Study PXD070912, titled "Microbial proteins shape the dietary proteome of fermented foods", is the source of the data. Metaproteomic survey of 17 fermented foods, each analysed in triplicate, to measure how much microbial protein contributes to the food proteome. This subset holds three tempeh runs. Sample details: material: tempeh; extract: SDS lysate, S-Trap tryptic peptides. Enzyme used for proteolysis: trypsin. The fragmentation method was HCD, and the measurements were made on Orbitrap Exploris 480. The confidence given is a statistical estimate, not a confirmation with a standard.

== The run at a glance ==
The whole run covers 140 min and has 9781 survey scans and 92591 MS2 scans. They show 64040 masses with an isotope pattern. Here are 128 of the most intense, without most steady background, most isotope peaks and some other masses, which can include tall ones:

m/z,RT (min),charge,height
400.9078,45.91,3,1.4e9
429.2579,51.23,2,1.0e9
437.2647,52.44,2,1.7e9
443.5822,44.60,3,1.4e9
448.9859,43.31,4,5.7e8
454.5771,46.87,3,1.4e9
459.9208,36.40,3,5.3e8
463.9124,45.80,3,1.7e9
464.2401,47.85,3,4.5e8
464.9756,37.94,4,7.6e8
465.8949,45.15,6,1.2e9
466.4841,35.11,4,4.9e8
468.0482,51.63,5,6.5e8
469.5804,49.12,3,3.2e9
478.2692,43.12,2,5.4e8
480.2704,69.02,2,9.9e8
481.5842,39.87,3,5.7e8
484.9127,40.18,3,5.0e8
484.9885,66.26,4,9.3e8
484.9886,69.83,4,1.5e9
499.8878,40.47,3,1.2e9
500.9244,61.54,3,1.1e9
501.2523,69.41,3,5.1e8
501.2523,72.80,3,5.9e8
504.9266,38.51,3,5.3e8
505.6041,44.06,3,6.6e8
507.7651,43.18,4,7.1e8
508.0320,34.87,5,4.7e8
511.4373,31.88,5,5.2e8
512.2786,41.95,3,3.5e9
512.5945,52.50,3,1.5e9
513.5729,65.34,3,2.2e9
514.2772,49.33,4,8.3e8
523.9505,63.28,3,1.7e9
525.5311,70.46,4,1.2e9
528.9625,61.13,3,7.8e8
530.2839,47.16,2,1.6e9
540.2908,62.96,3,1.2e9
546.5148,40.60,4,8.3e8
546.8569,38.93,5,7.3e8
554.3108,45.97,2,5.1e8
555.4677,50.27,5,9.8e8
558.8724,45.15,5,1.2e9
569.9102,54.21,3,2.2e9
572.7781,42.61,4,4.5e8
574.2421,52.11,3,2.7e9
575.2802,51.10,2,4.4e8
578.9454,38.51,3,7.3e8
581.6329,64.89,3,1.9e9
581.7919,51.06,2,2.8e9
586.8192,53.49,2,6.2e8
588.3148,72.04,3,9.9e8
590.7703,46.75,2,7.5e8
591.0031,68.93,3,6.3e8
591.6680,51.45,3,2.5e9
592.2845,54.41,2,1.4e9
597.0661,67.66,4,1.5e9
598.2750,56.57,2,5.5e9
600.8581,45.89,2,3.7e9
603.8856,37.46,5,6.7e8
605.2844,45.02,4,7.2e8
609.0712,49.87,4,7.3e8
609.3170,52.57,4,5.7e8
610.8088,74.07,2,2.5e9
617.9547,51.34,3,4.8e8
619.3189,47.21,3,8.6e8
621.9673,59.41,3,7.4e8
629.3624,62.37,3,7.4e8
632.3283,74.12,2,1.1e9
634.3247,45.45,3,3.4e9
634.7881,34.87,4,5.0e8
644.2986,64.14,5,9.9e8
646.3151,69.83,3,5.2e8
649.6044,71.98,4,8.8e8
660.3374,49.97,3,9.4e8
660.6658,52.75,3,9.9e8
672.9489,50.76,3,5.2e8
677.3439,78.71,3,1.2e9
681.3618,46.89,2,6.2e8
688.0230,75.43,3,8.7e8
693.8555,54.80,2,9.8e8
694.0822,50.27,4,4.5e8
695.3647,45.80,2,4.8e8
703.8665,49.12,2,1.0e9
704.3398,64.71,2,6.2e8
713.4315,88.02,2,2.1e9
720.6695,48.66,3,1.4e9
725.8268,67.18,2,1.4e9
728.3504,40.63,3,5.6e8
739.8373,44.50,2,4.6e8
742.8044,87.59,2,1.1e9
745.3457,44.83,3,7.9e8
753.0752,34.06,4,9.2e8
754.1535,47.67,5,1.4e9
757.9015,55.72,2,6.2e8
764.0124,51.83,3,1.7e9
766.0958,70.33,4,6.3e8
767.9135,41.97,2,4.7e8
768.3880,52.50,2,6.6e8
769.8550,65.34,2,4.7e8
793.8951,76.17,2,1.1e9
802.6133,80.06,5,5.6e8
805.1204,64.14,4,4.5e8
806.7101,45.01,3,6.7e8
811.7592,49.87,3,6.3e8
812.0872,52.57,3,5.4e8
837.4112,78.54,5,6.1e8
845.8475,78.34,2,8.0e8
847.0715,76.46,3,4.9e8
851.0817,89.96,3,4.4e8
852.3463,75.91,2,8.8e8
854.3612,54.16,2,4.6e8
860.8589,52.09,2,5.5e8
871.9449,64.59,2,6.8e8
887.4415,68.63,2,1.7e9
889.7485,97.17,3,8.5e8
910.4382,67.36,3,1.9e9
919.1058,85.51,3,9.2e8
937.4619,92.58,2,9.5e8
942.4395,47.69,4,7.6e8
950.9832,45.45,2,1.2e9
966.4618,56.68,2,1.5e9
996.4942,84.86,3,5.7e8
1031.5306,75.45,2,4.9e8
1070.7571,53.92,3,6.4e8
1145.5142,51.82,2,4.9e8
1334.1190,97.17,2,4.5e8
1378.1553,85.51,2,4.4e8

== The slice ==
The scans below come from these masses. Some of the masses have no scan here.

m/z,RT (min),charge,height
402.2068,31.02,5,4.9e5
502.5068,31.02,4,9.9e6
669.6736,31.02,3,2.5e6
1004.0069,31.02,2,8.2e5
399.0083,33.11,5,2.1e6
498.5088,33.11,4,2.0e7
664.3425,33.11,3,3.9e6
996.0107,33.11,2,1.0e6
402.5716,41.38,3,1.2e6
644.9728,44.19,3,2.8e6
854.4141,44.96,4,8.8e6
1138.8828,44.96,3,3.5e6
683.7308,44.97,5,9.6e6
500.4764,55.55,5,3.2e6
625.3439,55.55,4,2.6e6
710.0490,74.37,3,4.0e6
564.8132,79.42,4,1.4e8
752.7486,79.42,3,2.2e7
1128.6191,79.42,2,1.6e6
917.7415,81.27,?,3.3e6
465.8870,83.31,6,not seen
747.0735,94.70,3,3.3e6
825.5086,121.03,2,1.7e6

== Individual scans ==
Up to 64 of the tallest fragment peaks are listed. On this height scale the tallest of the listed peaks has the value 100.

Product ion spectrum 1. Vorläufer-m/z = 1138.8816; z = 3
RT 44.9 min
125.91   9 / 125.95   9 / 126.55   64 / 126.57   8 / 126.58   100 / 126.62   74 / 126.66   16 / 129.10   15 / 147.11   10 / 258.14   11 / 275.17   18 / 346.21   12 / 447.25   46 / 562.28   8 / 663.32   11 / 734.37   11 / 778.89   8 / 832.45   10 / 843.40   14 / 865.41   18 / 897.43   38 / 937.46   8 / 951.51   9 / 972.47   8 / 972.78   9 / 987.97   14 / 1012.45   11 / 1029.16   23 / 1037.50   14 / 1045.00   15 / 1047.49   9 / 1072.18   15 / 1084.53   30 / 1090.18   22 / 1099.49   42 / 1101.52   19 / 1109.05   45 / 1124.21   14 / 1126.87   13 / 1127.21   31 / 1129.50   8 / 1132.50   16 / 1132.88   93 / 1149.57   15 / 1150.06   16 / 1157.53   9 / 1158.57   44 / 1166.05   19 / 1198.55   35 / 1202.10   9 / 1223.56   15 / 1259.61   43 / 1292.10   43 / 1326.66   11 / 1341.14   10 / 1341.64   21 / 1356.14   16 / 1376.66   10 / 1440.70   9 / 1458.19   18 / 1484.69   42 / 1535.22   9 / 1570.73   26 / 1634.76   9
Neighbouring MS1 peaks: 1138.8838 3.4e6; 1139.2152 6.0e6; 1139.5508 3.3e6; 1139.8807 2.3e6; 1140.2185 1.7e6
Assignments:
ion	m/z
y1-18	129.10
y1	147.11
y2-17	258.14
y2	275.17
y3	346.21
y4	447.25
y5	562.28
y6	663.32
y7	734.37
b14^2+	778.89
b8	832.45
b15^2+	843.40
y16^2+	865.41
y8	897.43
b17^2+	937.46
b9-18	951.51
b18^2+	987.97
y9	1012.45
y28^3+	1029.16
y19^2+	1037.50
b19^2+	1045.00
y29^3+	1072.18
b10	1084.53
y10	1099.49
b20^2+	1109.05
precursor-18^3+	1132.88
b21-18^2+	1149.57
b21-17^2+	1150.06
y21-17^2+	1157.53
b21^2+	1158.57
y21^2+	1166.05
y11	1198.55
b22^2+	1202.10
y22^2+	1223.56
b23^2+	1259.61
y23^2+	1292.10
y12	1326.66
b24^2+	1341.14
b12	1341.64
y24^2+	1356.14
b25^2+	1376.66
y13	1440.70
y26^2+	1458.19
b27^2+	1484.69
b28^2+	1535.22
b29^2+	1570.73
b30^2+	1634.76
Proposed sequence: LSEGLGFKHDQESKESTTNKVSDYATDTAQK (confident)

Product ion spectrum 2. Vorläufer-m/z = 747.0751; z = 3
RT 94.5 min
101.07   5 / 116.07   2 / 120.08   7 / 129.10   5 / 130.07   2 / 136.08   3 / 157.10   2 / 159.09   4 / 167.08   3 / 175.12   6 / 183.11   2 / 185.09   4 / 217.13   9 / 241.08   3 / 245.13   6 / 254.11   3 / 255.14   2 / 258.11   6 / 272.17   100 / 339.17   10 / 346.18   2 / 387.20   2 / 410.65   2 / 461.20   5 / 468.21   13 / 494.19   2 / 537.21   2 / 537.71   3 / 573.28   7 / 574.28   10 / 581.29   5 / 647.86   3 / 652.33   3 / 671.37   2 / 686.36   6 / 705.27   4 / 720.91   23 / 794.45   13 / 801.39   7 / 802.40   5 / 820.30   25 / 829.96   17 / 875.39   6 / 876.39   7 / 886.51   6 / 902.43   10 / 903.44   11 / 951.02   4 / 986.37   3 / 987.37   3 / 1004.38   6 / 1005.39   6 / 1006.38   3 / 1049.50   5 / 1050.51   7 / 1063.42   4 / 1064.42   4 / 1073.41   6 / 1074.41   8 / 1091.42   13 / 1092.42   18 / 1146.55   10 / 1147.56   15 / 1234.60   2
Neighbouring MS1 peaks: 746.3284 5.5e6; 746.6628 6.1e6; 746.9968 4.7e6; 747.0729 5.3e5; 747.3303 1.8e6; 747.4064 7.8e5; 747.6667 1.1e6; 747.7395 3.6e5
Assignments:
ion	m/z
immonium Q	101.07
immonium F	120.08
y1-18	129.10
a2	183.11
b3	339.17
b4	468.21
b5	581.29
b6	652.33
y13^2+	720.91
y14^2+	794.45
y15^2+	829.96
y16^2+	886.51
y17^2+	951.02
Proposed sequence: [Gln->pyro-Glu]-QVQELAFPGSAQDVERLLKK (probable)
Likely also present: SRDWC[Carbamidomethyl]DPSSPFTDLWDPR, 3+, precursor 746.33. Ions: y1 175.12, y2 272.17, y3 387.20, y4 573.28, y5 686.36, b5 705.27, y6 801.39, b6 820.30, y7 902.43, b8 1004.38, y8 1049.50, b9 1091.42, y9 1146.55

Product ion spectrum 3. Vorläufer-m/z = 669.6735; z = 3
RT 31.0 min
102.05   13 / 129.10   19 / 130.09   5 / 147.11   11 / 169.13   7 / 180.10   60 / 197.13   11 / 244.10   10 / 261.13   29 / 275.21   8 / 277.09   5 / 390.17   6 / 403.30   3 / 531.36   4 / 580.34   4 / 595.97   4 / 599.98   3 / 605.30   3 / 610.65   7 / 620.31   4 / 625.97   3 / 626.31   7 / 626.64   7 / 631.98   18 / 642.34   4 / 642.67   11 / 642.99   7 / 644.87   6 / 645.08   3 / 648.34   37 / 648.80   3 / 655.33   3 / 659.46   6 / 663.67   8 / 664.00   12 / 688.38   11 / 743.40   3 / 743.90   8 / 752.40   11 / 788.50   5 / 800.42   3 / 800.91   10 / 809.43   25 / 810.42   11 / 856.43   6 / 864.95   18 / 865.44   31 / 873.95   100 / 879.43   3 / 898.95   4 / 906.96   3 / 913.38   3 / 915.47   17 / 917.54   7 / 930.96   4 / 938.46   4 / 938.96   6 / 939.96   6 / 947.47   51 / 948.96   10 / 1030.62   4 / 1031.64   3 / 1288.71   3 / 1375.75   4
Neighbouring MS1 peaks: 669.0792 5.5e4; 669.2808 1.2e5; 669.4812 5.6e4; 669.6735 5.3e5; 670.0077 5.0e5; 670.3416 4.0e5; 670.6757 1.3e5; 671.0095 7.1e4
Assignments:
ion	m/z
immonium E	102.05
y1-18	129.10
y1-17	130.09
y1	147.11
b2-64	197.13
b2	261.13
y2	275.21
internal-M[Oxidation]E	277.09
b3	390.17
y3	403.30
y4	531.36
y9^2+	580.34
y15^3+	631.98
y10^2+	644.87
precursor-64^3+	648.34
y5	659.46
precursor-18^3+	663.67
precursor-17^3+	664.00
y11^2+	688.38
y12-18^2+	743.40
y12-17^2+	743.90
y12^2+	752.40
y6	788.50
y13-18^2+	800.42
y13-17^2+	800.91
y13^2+	809.43
y14-18^2+	864.95
y14-17^2+	865.44
y14^2+	873.95
y15-64^2+	915.47
y7	917.54
b15^2+	930.96
y15-18^2+	938.46
y15-17^2+	938.96
y15^2+	947.47
y8	1030.62
y10	1288.71
y11	1375.75
Proposed sequence: IM[Oxidation]ENQSEELEEKQKKK (confident)

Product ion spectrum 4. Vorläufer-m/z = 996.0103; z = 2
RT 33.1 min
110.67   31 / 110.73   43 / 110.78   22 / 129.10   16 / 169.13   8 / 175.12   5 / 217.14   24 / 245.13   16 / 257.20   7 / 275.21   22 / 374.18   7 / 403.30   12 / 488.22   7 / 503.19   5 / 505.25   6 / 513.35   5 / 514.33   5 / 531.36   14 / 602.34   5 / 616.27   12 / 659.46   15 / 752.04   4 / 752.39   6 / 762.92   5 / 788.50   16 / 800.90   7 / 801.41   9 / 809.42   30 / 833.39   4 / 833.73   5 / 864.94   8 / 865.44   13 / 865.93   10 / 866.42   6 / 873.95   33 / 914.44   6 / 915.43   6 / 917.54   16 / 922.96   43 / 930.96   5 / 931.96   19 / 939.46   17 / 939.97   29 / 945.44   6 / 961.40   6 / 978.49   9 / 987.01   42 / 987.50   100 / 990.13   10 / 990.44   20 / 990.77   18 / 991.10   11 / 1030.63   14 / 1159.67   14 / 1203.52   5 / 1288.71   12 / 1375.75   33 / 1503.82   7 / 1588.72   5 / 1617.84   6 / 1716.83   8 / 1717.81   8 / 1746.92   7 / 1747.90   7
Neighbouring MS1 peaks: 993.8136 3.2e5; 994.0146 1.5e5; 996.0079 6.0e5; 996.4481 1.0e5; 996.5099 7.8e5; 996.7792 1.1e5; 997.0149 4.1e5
Compared with scan 3, this peptide measures about 15.99 Da lighter. Shared peaks include that scan's y5, y6, y7, y8, y10, y11, y13^2+ and y14^2+. Moved by the same mass, divided by the ion's charge: that scan's b2 to 245.13, b3 to 374.18, b15^2+ to 922.96, y15^2+ to 939.46.
Assignments:
ion	m/z
y1-18	129.10
a2	217.14
b2	245.13
y2-18	257.20
y2	275.21
b3	374.18
y3	403.30
b4	488.22
internal-MENQ	503.19
y4-18	513.35
y4-17	514.33
y4	531.36
b5	616.27
y5	659.46
y6	788.50
y13-17^2+	800.90
y13-17^2+ 13C	801.41
y13^2+	809.42
y14-18^2+	864.94
y14-17^2+	865.44
y14^2+	873.95
b15-17^2+	914.44
y7	917.54
b15^2+	922.96
y15-17^2+	930.96
y15^2+	939.46
y15^2+ 13C	939.97
b8	961.40
precursor-18^2+	987.01
precursor-17^2+	987.50
y8	1030.63
y9	1159.67
b10	1203.52
y10	1288.71
y11	1375.75
y12	1503.82
b13	1588.72
y13	1617.84
b14	1716.83
Proposed sequence: IMENQSEELEEKQKKK (confident)

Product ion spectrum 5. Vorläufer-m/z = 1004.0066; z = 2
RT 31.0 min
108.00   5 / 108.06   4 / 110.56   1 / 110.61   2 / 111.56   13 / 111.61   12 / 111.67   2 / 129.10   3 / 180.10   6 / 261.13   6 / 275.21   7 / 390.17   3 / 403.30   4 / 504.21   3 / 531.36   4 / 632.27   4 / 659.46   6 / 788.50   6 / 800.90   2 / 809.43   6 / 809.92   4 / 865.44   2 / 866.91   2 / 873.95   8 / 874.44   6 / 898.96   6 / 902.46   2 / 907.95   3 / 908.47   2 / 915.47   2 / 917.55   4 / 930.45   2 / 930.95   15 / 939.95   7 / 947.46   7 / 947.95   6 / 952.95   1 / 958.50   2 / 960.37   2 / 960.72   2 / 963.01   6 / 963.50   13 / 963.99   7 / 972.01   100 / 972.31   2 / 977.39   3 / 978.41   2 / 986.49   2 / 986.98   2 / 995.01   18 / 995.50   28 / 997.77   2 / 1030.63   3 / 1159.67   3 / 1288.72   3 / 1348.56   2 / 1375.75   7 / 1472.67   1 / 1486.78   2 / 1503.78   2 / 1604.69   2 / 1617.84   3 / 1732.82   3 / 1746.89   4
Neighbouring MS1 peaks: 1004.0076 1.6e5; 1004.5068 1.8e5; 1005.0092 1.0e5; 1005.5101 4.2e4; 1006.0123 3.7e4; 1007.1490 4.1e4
The same neutral mass as scan 3, at another charge and at about the same time. The peaks in common include scan 3's y6, y7, y8, y10, y11, y13^2+, y14^2+ and y15^2+.
Assignments:
ion	m/z
y1-18	129.10
b2	261.13
y2	275.21
b3	390.17
y3	403.30
b4	504.21
y4	531.36
b5	632.27
y5	659.46
y6	788.50
y13-17^2+	800.90
y13^2+	809.43
y14-17^2+	865.44
b14^2+	866.91
y14^2+	873.95
y15-64^2+	915.47
y7	917.55
b15^2+	930.95
y15^2+	947.46
b8-17	960.37
precursor-64^2+	972.01
b8	977.39
precursor-18^2+	995.01
precursor-17^2+	995.50
y8	1030.63
y9	1159.67
y10	1288.72
b11	1348.56
y11	1375.75
y12-17	1486.78
b13	1604.69
y13	1617.84
b14	1732.82
y14	1746.89
Proposed sequence: IM[Oxidation]ENQSEELEEKQKKK (confident)

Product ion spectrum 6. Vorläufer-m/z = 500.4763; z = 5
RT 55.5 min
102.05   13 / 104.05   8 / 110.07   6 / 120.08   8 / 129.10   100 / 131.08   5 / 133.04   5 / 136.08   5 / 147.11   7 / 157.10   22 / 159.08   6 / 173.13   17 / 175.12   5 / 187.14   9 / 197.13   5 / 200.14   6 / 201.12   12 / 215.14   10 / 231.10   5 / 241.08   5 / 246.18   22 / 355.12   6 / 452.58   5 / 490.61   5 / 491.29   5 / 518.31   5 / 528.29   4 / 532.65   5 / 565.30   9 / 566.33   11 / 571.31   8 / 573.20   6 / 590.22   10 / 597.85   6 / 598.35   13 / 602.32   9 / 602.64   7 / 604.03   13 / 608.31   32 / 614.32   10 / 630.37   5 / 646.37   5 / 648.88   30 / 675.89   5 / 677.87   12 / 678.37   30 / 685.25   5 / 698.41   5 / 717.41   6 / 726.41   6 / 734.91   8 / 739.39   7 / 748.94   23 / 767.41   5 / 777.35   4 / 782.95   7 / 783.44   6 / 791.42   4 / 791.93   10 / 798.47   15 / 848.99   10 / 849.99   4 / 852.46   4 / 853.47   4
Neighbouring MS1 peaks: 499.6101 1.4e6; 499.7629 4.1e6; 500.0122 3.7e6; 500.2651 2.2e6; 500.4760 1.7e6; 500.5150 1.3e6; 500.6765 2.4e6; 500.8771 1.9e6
Assignments:
ion	m/z
immonium E	102.05
immonium M	104.05
y1-18	129.10
a2	131.08
y1	147.11
b2	159.08
y2	246.18
y14^3+	532.65
y15^3+	566.33
b6-17	573.20
b6	590.22
y16^3+	604.03
y11^2+	648.88
y12^2+	698.41
y13^2+	748.94
y14^2+	798.47
y15^2+	848.99
Proposed sequence: ASMENGVLTVTVPKEEVKKPDVK (probable)

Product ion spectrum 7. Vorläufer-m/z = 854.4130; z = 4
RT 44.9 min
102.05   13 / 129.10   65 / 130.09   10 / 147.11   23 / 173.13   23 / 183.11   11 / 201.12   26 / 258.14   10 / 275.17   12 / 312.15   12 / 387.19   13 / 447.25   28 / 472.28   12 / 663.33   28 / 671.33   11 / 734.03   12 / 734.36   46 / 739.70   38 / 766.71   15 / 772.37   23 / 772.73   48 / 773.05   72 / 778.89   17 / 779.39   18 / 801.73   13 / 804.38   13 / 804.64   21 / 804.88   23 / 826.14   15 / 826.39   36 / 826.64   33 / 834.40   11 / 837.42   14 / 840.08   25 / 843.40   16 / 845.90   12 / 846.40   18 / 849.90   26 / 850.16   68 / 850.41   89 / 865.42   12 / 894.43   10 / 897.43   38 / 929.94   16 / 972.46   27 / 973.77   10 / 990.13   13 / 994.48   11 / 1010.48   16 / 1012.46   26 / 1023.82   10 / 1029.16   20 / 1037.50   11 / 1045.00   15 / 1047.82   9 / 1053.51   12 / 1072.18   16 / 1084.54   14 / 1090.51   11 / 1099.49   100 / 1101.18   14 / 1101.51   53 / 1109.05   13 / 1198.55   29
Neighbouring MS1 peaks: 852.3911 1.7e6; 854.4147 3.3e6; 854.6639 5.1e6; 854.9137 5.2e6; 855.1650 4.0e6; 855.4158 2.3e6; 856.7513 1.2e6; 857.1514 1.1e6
The same neutral mass as scan 1, at another charge and at about the same time. Shared peaks include that scan's y8, y9, y10, y11, y16^2+, y19^2+, y28^3+ and y29^3+.
Assignments:
ion	m/z
immonium E	102.05
y1-18	129.10
y1-17	130.09
y1	147.11
a2	173.13
b2-18	183.11
b2	201.12
y2-17	258.14
y2	275.17
b3-18	312.15
b4	387.19
y4	447.25
y6	663.33
b12^2+	671.33
y7	734.36
b20^3+	739.70
b14^2+	778.89
b14^2+ 13C	779.39
b22^3+	801.73
y29^4+	804.38
y29^4+ 13C	804.64
y29^4+ 13C2	804.88
y30^4+	826.14
y30^4+ 13C	826.39
y30^4+ 13C2	826.64
b15-18^2+	834.40
b23^3+	840.08
b15^2+	843.40
precursor-18^4+	849.90
precursor-17^4+	850.16
precursor-17^4+ 13C	850.41
y16^2+	865.42
b24^3+	894.43
y8	897.43
y17^2+	929.94
y26^3+	972.46
b27^3+	990.13
y9	1012.46
b28^3+	1023.82
y28^3+	1029.16
y19^2+	1037.50
b19^2+	1045.00
y29^3+	1072.18
b10	1084.54
y10	1099.49
y30^3+	1101.18
y30^3+ 13C	1101.51
b20^2+	1109.05
y11	1198.55
Proposed sequence: LSEGLGFKHDQESKESTTNKVSDYATDTAQK (confident)

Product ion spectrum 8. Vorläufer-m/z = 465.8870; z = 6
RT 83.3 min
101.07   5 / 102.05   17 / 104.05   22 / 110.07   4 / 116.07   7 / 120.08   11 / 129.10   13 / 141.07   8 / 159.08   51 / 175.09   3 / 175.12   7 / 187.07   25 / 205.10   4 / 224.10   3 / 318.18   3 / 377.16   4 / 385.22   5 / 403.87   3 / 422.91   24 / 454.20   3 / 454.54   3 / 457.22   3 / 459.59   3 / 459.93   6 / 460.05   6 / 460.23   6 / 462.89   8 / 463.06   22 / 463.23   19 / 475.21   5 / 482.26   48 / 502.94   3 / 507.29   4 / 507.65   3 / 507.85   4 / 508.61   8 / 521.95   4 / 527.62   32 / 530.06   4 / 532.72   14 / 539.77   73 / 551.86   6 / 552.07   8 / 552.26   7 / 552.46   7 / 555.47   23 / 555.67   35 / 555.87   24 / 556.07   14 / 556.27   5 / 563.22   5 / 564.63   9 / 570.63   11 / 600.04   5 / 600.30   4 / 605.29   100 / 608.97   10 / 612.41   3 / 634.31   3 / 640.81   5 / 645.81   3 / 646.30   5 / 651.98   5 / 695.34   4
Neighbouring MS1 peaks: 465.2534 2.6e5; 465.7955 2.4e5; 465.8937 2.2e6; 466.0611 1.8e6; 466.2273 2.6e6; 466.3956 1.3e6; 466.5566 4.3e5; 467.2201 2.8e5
Assignments: no assignments
Proposed sequence: none found

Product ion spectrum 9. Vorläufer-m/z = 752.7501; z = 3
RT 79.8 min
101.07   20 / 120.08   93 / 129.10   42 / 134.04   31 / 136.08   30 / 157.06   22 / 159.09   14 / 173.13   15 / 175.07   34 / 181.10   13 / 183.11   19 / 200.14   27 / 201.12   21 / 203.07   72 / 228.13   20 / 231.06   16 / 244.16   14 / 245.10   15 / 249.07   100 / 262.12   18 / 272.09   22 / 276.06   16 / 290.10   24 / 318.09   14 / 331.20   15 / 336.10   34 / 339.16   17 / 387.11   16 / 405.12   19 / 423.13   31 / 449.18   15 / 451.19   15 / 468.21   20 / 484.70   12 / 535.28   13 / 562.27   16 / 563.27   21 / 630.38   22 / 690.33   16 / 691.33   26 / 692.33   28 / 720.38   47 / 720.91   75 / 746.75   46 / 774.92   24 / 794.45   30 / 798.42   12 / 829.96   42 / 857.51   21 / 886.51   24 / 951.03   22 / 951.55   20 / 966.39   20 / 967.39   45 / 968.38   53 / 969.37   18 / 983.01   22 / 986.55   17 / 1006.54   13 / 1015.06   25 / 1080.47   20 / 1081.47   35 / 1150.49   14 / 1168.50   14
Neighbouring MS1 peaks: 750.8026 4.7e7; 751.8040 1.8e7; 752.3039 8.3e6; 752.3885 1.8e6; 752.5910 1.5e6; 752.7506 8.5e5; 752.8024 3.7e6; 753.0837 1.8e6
Compared with scan 2, this peptide measures about 17.03 Da heavier. Recurring here: that scan's y13^2+, y14^2+, y15^2+, y16^2+ and y17^2+.
Assignments:
ion	m/z
a1	101.07
immonium F	120.08
y1-18	129.10
a2	200.14
b2	228.13
b3-17	339.16
b4-17	468.21
y13^2+	720.91
precursor-18^3+	746.75
y14^2+	794.45
b7-18	798.42
y15^2+	829.96
y16^2+	886.51
y17^2+	951.03
b18-17^2+	983.01
y18-17^2+	1006.54
y18^2+	1015.06
Proposed sequence: QVQELAFPGSAQDVERLLKK (probable)

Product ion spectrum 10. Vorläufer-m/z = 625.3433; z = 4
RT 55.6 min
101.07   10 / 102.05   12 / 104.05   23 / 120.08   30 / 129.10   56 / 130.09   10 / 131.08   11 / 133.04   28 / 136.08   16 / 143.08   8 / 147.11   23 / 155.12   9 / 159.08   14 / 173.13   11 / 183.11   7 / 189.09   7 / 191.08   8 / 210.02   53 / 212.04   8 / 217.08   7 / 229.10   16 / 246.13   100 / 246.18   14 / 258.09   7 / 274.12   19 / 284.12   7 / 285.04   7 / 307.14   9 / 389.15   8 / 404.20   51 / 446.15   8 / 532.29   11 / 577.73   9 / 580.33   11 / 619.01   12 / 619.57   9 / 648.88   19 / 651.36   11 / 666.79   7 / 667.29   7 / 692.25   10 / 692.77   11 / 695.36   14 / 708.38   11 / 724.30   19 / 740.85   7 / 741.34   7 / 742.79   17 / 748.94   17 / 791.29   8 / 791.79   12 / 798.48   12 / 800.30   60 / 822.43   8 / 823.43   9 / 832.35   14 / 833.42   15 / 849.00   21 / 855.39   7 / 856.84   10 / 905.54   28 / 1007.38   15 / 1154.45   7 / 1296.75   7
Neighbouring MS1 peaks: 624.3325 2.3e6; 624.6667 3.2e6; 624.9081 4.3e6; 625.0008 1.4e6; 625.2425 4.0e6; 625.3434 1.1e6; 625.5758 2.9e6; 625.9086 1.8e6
The same neutral mass as scan 6, at another charge and at about the same time. Recurring here: scan 6's b2, y1, y11^2+, y13^2+, y14^2+ and y15^2+.
Assignments:
ion	m/z
immonium E	102.05
immonium M	104.05
y1-18	129.10
y1-17	130.09
a2	131.08
y1	147.11
b2	159.08
y11^2+	648.88
y13^2+	748.94
y14^2+	798.48
y15^2+	849.00
y16^2+	905.54
y11	1296.75
Proposed sequence: ASMENGVLTVTVPKEEVKKPDVK (probable)

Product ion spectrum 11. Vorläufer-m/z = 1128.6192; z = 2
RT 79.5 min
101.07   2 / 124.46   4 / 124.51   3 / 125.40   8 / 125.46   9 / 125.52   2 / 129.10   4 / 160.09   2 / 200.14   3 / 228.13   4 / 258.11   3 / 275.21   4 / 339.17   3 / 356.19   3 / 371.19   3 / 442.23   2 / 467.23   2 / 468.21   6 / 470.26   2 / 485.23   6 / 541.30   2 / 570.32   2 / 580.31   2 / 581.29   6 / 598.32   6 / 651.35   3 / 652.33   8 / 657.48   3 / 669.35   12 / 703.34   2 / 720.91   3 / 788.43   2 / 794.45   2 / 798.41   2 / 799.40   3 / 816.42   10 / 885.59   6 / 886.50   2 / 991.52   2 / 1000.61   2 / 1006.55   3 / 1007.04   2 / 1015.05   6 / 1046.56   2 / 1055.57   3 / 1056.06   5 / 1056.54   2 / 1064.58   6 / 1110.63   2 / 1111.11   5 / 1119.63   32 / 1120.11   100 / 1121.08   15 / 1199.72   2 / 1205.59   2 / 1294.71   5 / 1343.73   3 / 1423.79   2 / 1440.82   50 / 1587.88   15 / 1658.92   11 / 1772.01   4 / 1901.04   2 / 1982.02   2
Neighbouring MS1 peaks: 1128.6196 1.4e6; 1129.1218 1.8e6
The same neutral mass as scan 9, at another charge and at about the same time. Recurring here: scan 9's b2, y13^2+, y14^2+, y16^2+ and y18^2+.
Assignments:
ion	m/z
a1	101.07
y1-18	129.10
a2	200.14
b2	228.13
internal-QE	258.11
y2	275.21
b3-17	339.17
b3	356.19
internal-QEL	371.19
internal-QELA	442.23
b4-18	467.23
b4-17	468.21
b4	485.23
b5-18	580.31
b5-17	581.29
b5	598.32
b6-18	651.35
b6-17	652.33
y5	657.48
b6	669.35
y13^2+	720.91
a7	788.43
y14^2+	794.45
b7-18	798.41
b7-17	799.40
b7	816.42
y7	885.59
y16^2+	886.50
b18^2+	991.52
y8	1000.61
y18-17^2+	1006.55
y18^2+	1015.05
b19-18^2+	1046.56
b19^2+	1055.57
y19^2+	1064.58
precursor-17^2+	1120.11
y10	1199.72
y13-17	1423.79
y13	1440.82
y14	1587.88
y15	1658.92
y16	1772.01
y17	1901.04
b18	1982.02
Proposed sequence: QVQELAFPGSAQDVERLLKK (confident)

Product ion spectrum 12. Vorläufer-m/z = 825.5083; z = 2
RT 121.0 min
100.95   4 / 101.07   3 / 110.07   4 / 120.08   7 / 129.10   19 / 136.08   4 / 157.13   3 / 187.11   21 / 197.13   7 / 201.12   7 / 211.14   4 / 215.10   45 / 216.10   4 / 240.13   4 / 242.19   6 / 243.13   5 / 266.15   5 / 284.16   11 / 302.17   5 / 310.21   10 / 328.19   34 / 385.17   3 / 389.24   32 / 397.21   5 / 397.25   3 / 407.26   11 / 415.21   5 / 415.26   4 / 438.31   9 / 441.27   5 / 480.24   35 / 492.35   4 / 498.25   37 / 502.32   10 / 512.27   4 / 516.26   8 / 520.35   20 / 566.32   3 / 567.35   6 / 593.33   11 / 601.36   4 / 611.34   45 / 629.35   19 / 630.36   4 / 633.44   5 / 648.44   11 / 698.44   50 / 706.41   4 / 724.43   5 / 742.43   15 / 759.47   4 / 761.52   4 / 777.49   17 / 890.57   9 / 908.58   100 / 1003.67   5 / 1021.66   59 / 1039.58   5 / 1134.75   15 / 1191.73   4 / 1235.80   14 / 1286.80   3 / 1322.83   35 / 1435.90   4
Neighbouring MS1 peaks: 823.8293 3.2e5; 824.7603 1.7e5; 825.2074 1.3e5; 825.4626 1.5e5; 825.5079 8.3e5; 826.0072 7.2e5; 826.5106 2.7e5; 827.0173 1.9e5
Assignments:
ion	m/z
a2	187.11
internal-PV	197.13
internal-IS	201.12
internal-IP	211.14
b2	215.10
internal-IK	242.19
y2-18	243.13
internal-IST-18	284.16
internal-IST	302.17
internal-LPV	310.21
b3	328.19
y3	389.24
b4-18	397.21
internal-PLPV	407.26
b4	415.21
internal-PVIK	438.31
b5-18	498.25
y4	502.32
b5	516.26
internal-PLPVI	520.35
internal-PVIKE	567.35
b6-18	611.34
b6	629.35
internal-PLPVIK	648.44
y6	698.44
b7	742.43
y8-18	890.57
y8	908.58
y9	1021.66
y10	1134.75
y11	1235.80
y12	1322.83
y13	1435.90
Proposed sequence: DVISTIIPLPVIKEL (confident)

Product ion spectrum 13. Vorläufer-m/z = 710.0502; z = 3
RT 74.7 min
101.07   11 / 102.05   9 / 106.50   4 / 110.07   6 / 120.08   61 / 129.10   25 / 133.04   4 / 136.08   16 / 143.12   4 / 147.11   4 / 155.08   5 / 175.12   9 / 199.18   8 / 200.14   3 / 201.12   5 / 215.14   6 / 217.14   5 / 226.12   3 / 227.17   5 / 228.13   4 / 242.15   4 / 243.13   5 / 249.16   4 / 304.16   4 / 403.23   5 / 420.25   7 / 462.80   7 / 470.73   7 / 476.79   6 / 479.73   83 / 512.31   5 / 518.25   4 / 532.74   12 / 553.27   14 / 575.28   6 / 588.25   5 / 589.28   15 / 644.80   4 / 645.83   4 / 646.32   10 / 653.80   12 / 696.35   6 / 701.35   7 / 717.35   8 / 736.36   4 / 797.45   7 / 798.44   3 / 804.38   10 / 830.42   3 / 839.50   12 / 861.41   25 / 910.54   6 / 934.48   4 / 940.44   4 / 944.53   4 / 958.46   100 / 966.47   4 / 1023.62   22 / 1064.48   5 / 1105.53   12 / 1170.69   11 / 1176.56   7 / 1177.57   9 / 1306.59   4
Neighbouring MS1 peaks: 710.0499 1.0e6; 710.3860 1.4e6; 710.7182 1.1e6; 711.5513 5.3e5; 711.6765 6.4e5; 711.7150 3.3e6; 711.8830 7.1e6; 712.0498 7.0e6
Assignments:
ion	m/z
immonium Q	101.07
immonium F	120.08
a2	199.18
b2	227.17
y9^2+	512.31
y8	910.54
b10-18	940.44
b10	958.46
y9	1023.62
b11	1105.53
y10	1170.69
Proposed sequence: ILVDGGSSDNFIQPRVAQVL (unlikely)

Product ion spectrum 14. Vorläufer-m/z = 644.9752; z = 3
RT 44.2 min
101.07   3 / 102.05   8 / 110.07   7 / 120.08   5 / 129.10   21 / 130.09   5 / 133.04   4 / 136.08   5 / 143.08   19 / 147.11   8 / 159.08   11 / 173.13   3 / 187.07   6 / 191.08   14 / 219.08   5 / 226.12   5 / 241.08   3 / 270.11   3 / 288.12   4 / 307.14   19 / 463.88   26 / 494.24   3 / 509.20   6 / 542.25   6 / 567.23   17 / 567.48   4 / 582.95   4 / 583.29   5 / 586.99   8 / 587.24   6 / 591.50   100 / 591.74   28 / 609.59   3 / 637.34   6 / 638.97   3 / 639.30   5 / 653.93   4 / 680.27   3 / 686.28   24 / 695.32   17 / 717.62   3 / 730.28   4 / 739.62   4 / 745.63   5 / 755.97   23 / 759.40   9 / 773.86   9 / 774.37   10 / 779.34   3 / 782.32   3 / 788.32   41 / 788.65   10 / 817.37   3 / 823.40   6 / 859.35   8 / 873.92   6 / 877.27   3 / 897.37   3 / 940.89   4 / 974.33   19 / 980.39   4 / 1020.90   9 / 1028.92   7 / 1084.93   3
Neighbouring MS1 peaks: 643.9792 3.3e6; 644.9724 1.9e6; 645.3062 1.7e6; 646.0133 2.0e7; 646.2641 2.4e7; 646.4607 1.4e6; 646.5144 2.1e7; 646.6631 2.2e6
Assignments:
ion	m/z
immonium E	102.05
y1-18	129.10
y1-17	130.09
immonium Y	136.08
y1	147.11
a2	159.08
b2	187.07
b3-18	270.11
b3	288.12
y8^2+	494.24
y15^3+	582.95
y15^3+ 13C	583.29
precursor-18^3+	638.97
precursor-17^3+	639.30
y13^2+	773.86
y14^2+	823.40
y15^2+	873.92
Proposed sequence: DATVNKMGEYKDYAAEK (probable)

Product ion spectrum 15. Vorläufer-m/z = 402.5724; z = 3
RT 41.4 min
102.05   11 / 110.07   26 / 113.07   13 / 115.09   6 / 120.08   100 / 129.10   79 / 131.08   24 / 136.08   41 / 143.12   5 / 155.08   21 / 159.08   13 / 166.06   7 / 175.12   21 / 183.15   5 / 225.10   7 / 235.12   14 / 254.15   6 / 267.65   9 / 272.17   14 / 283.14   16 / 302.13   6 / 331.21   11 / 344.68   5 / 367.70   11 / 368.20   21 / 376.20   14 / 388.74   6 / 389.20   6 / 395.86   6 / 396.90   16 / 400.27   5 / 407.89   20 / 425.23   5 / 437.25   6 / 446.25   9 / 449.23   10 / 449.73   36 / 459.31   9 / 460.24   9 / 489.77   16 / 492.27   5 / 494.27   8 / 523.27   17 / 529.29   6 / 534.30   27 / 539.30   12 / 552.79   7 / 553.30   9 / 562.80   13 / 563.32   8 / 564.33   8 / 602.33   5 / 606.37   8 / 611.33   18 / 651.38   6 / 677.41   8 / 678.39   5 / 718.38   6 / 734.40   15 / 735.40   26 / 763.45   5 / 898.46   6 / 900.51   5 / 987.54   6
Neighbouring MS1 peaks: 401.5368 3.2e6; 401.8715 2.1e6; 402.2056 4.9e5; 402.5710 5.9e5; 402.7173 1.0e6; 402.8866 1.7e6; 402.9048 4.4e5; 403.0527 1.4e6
Assignments:
ion	m/z
immonium F	120.08
y1	175.12
y3	331.21
y7^2+	388.74
precursor-17^3+	396.90
y8-18^2+	437.25
y4	459.31
y9^2+	489.77
b5	529.29
y10^2+	539.30
y5	606.37
y6	677.41
Proposed sequence: KVSDVAFKVGR (confident)
Likely also present: EAVKHFGPAPGVPHSHTKPYVR, 6+, precursor 402.72. Ions: y4 534.30, y6 763.45, y7 900.51, y8 987.54

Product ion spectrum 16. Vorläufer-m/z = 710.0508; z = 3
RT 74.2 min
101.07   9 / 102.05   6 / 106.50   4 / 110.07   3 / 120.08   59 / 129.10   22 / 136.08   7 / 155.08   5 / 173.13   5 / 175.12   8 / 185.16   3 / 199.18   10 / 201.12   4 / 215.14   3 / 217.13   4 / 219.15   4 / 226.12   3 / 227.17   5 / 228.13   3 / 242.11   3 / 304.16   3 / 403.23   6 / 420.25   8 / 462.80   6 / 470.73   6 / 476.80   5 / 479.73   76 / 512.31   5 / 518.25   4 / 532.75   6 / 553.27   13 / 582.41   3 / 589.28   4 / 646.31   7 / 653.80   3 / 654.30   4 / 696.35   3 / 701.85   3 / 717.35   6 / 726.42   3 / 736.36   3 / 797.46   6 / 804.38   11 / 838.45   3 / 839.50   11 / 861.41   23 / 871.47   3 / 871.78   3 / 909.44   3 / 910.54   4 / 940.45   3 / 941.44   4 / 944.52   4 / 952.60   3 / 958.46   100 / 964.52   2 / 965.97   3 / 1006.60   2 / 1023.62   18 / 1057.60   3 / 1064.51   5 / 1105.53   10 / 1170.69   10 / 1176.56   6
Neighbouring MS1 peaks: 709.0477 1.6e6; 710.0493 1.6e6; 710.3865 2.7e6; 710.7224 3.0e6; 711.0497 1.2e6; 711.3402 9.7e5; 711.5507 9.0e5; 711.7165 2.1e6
Assignments:
ion	m/z
immonium Q	101.07
immonium F	120.08
a2	199.18
b2	227.17
y9^2+	512.31
y8	910.54
b10	958.46
y9-17	1006.60
y9	1023.62
b11	1105.53
y10	1170.69
Proposed sequence: ILVDGGSSDNFIQPRVAQVL (possible)

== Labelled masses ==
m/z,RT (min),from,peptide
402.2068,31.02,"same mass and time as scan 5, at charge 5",IM[Oxidation]ENQSEELEEKQKKK
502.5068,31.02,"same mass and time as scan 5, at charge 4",IM[Oxidation]ENQSEELEEKQKKK
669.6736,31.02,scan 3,IM[Oxidation]ENQSEELEEKQKKK
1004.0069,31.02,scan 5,IM[Oxidation]ENQSEELEEKQKKK
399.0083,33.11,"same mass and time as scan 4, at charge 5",IMENQSEELEEKQKKK
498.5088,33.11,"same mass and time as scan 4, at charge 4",IMENQSEELEEKQKKK
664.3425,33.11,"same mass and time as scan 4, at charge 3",IMENQSEELEEKQKKK
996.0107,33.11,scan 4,IMENQSEELEEKQKKK
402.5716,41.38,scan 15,KVSDVAFKVGR
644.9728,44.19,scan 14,DATVNKMGEYKDYAAEK
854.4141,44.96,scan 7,LSEGLGFKHDQESKESTTNKVSDYATDTAQK
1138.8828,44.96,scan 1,LSEGLGFKHDQESKESTTNKVSDYATDTAQK
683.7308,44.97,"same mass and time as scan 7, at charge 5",LSEGLGFKHDQESKESTTNKVSDYATDTAQK
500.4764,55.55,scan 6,ASMENGVLTVTVPKEEVKKPDVK
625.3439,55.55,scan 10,ASMENGVLTVTVPKEEVKKPDVK
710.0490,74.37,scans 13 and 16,ILVDGGSSDNFIQPRVAQVL (only a guess)
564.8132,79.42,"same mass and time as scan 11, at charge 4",QVQELAFPGSAQDVERLLKK
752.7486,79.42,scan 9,QVQELAFPGSAQDVERLLKK
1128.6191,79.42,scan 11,QVQELAFPGSAQDVERLLKK
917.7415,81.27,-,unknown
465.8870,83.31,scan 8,unknown
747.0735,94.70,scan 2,[Gln->pyro-Glu]-QVQELAFPGSAQDVERLLKK
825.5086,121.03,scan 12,DVISTIIPLPVIKEL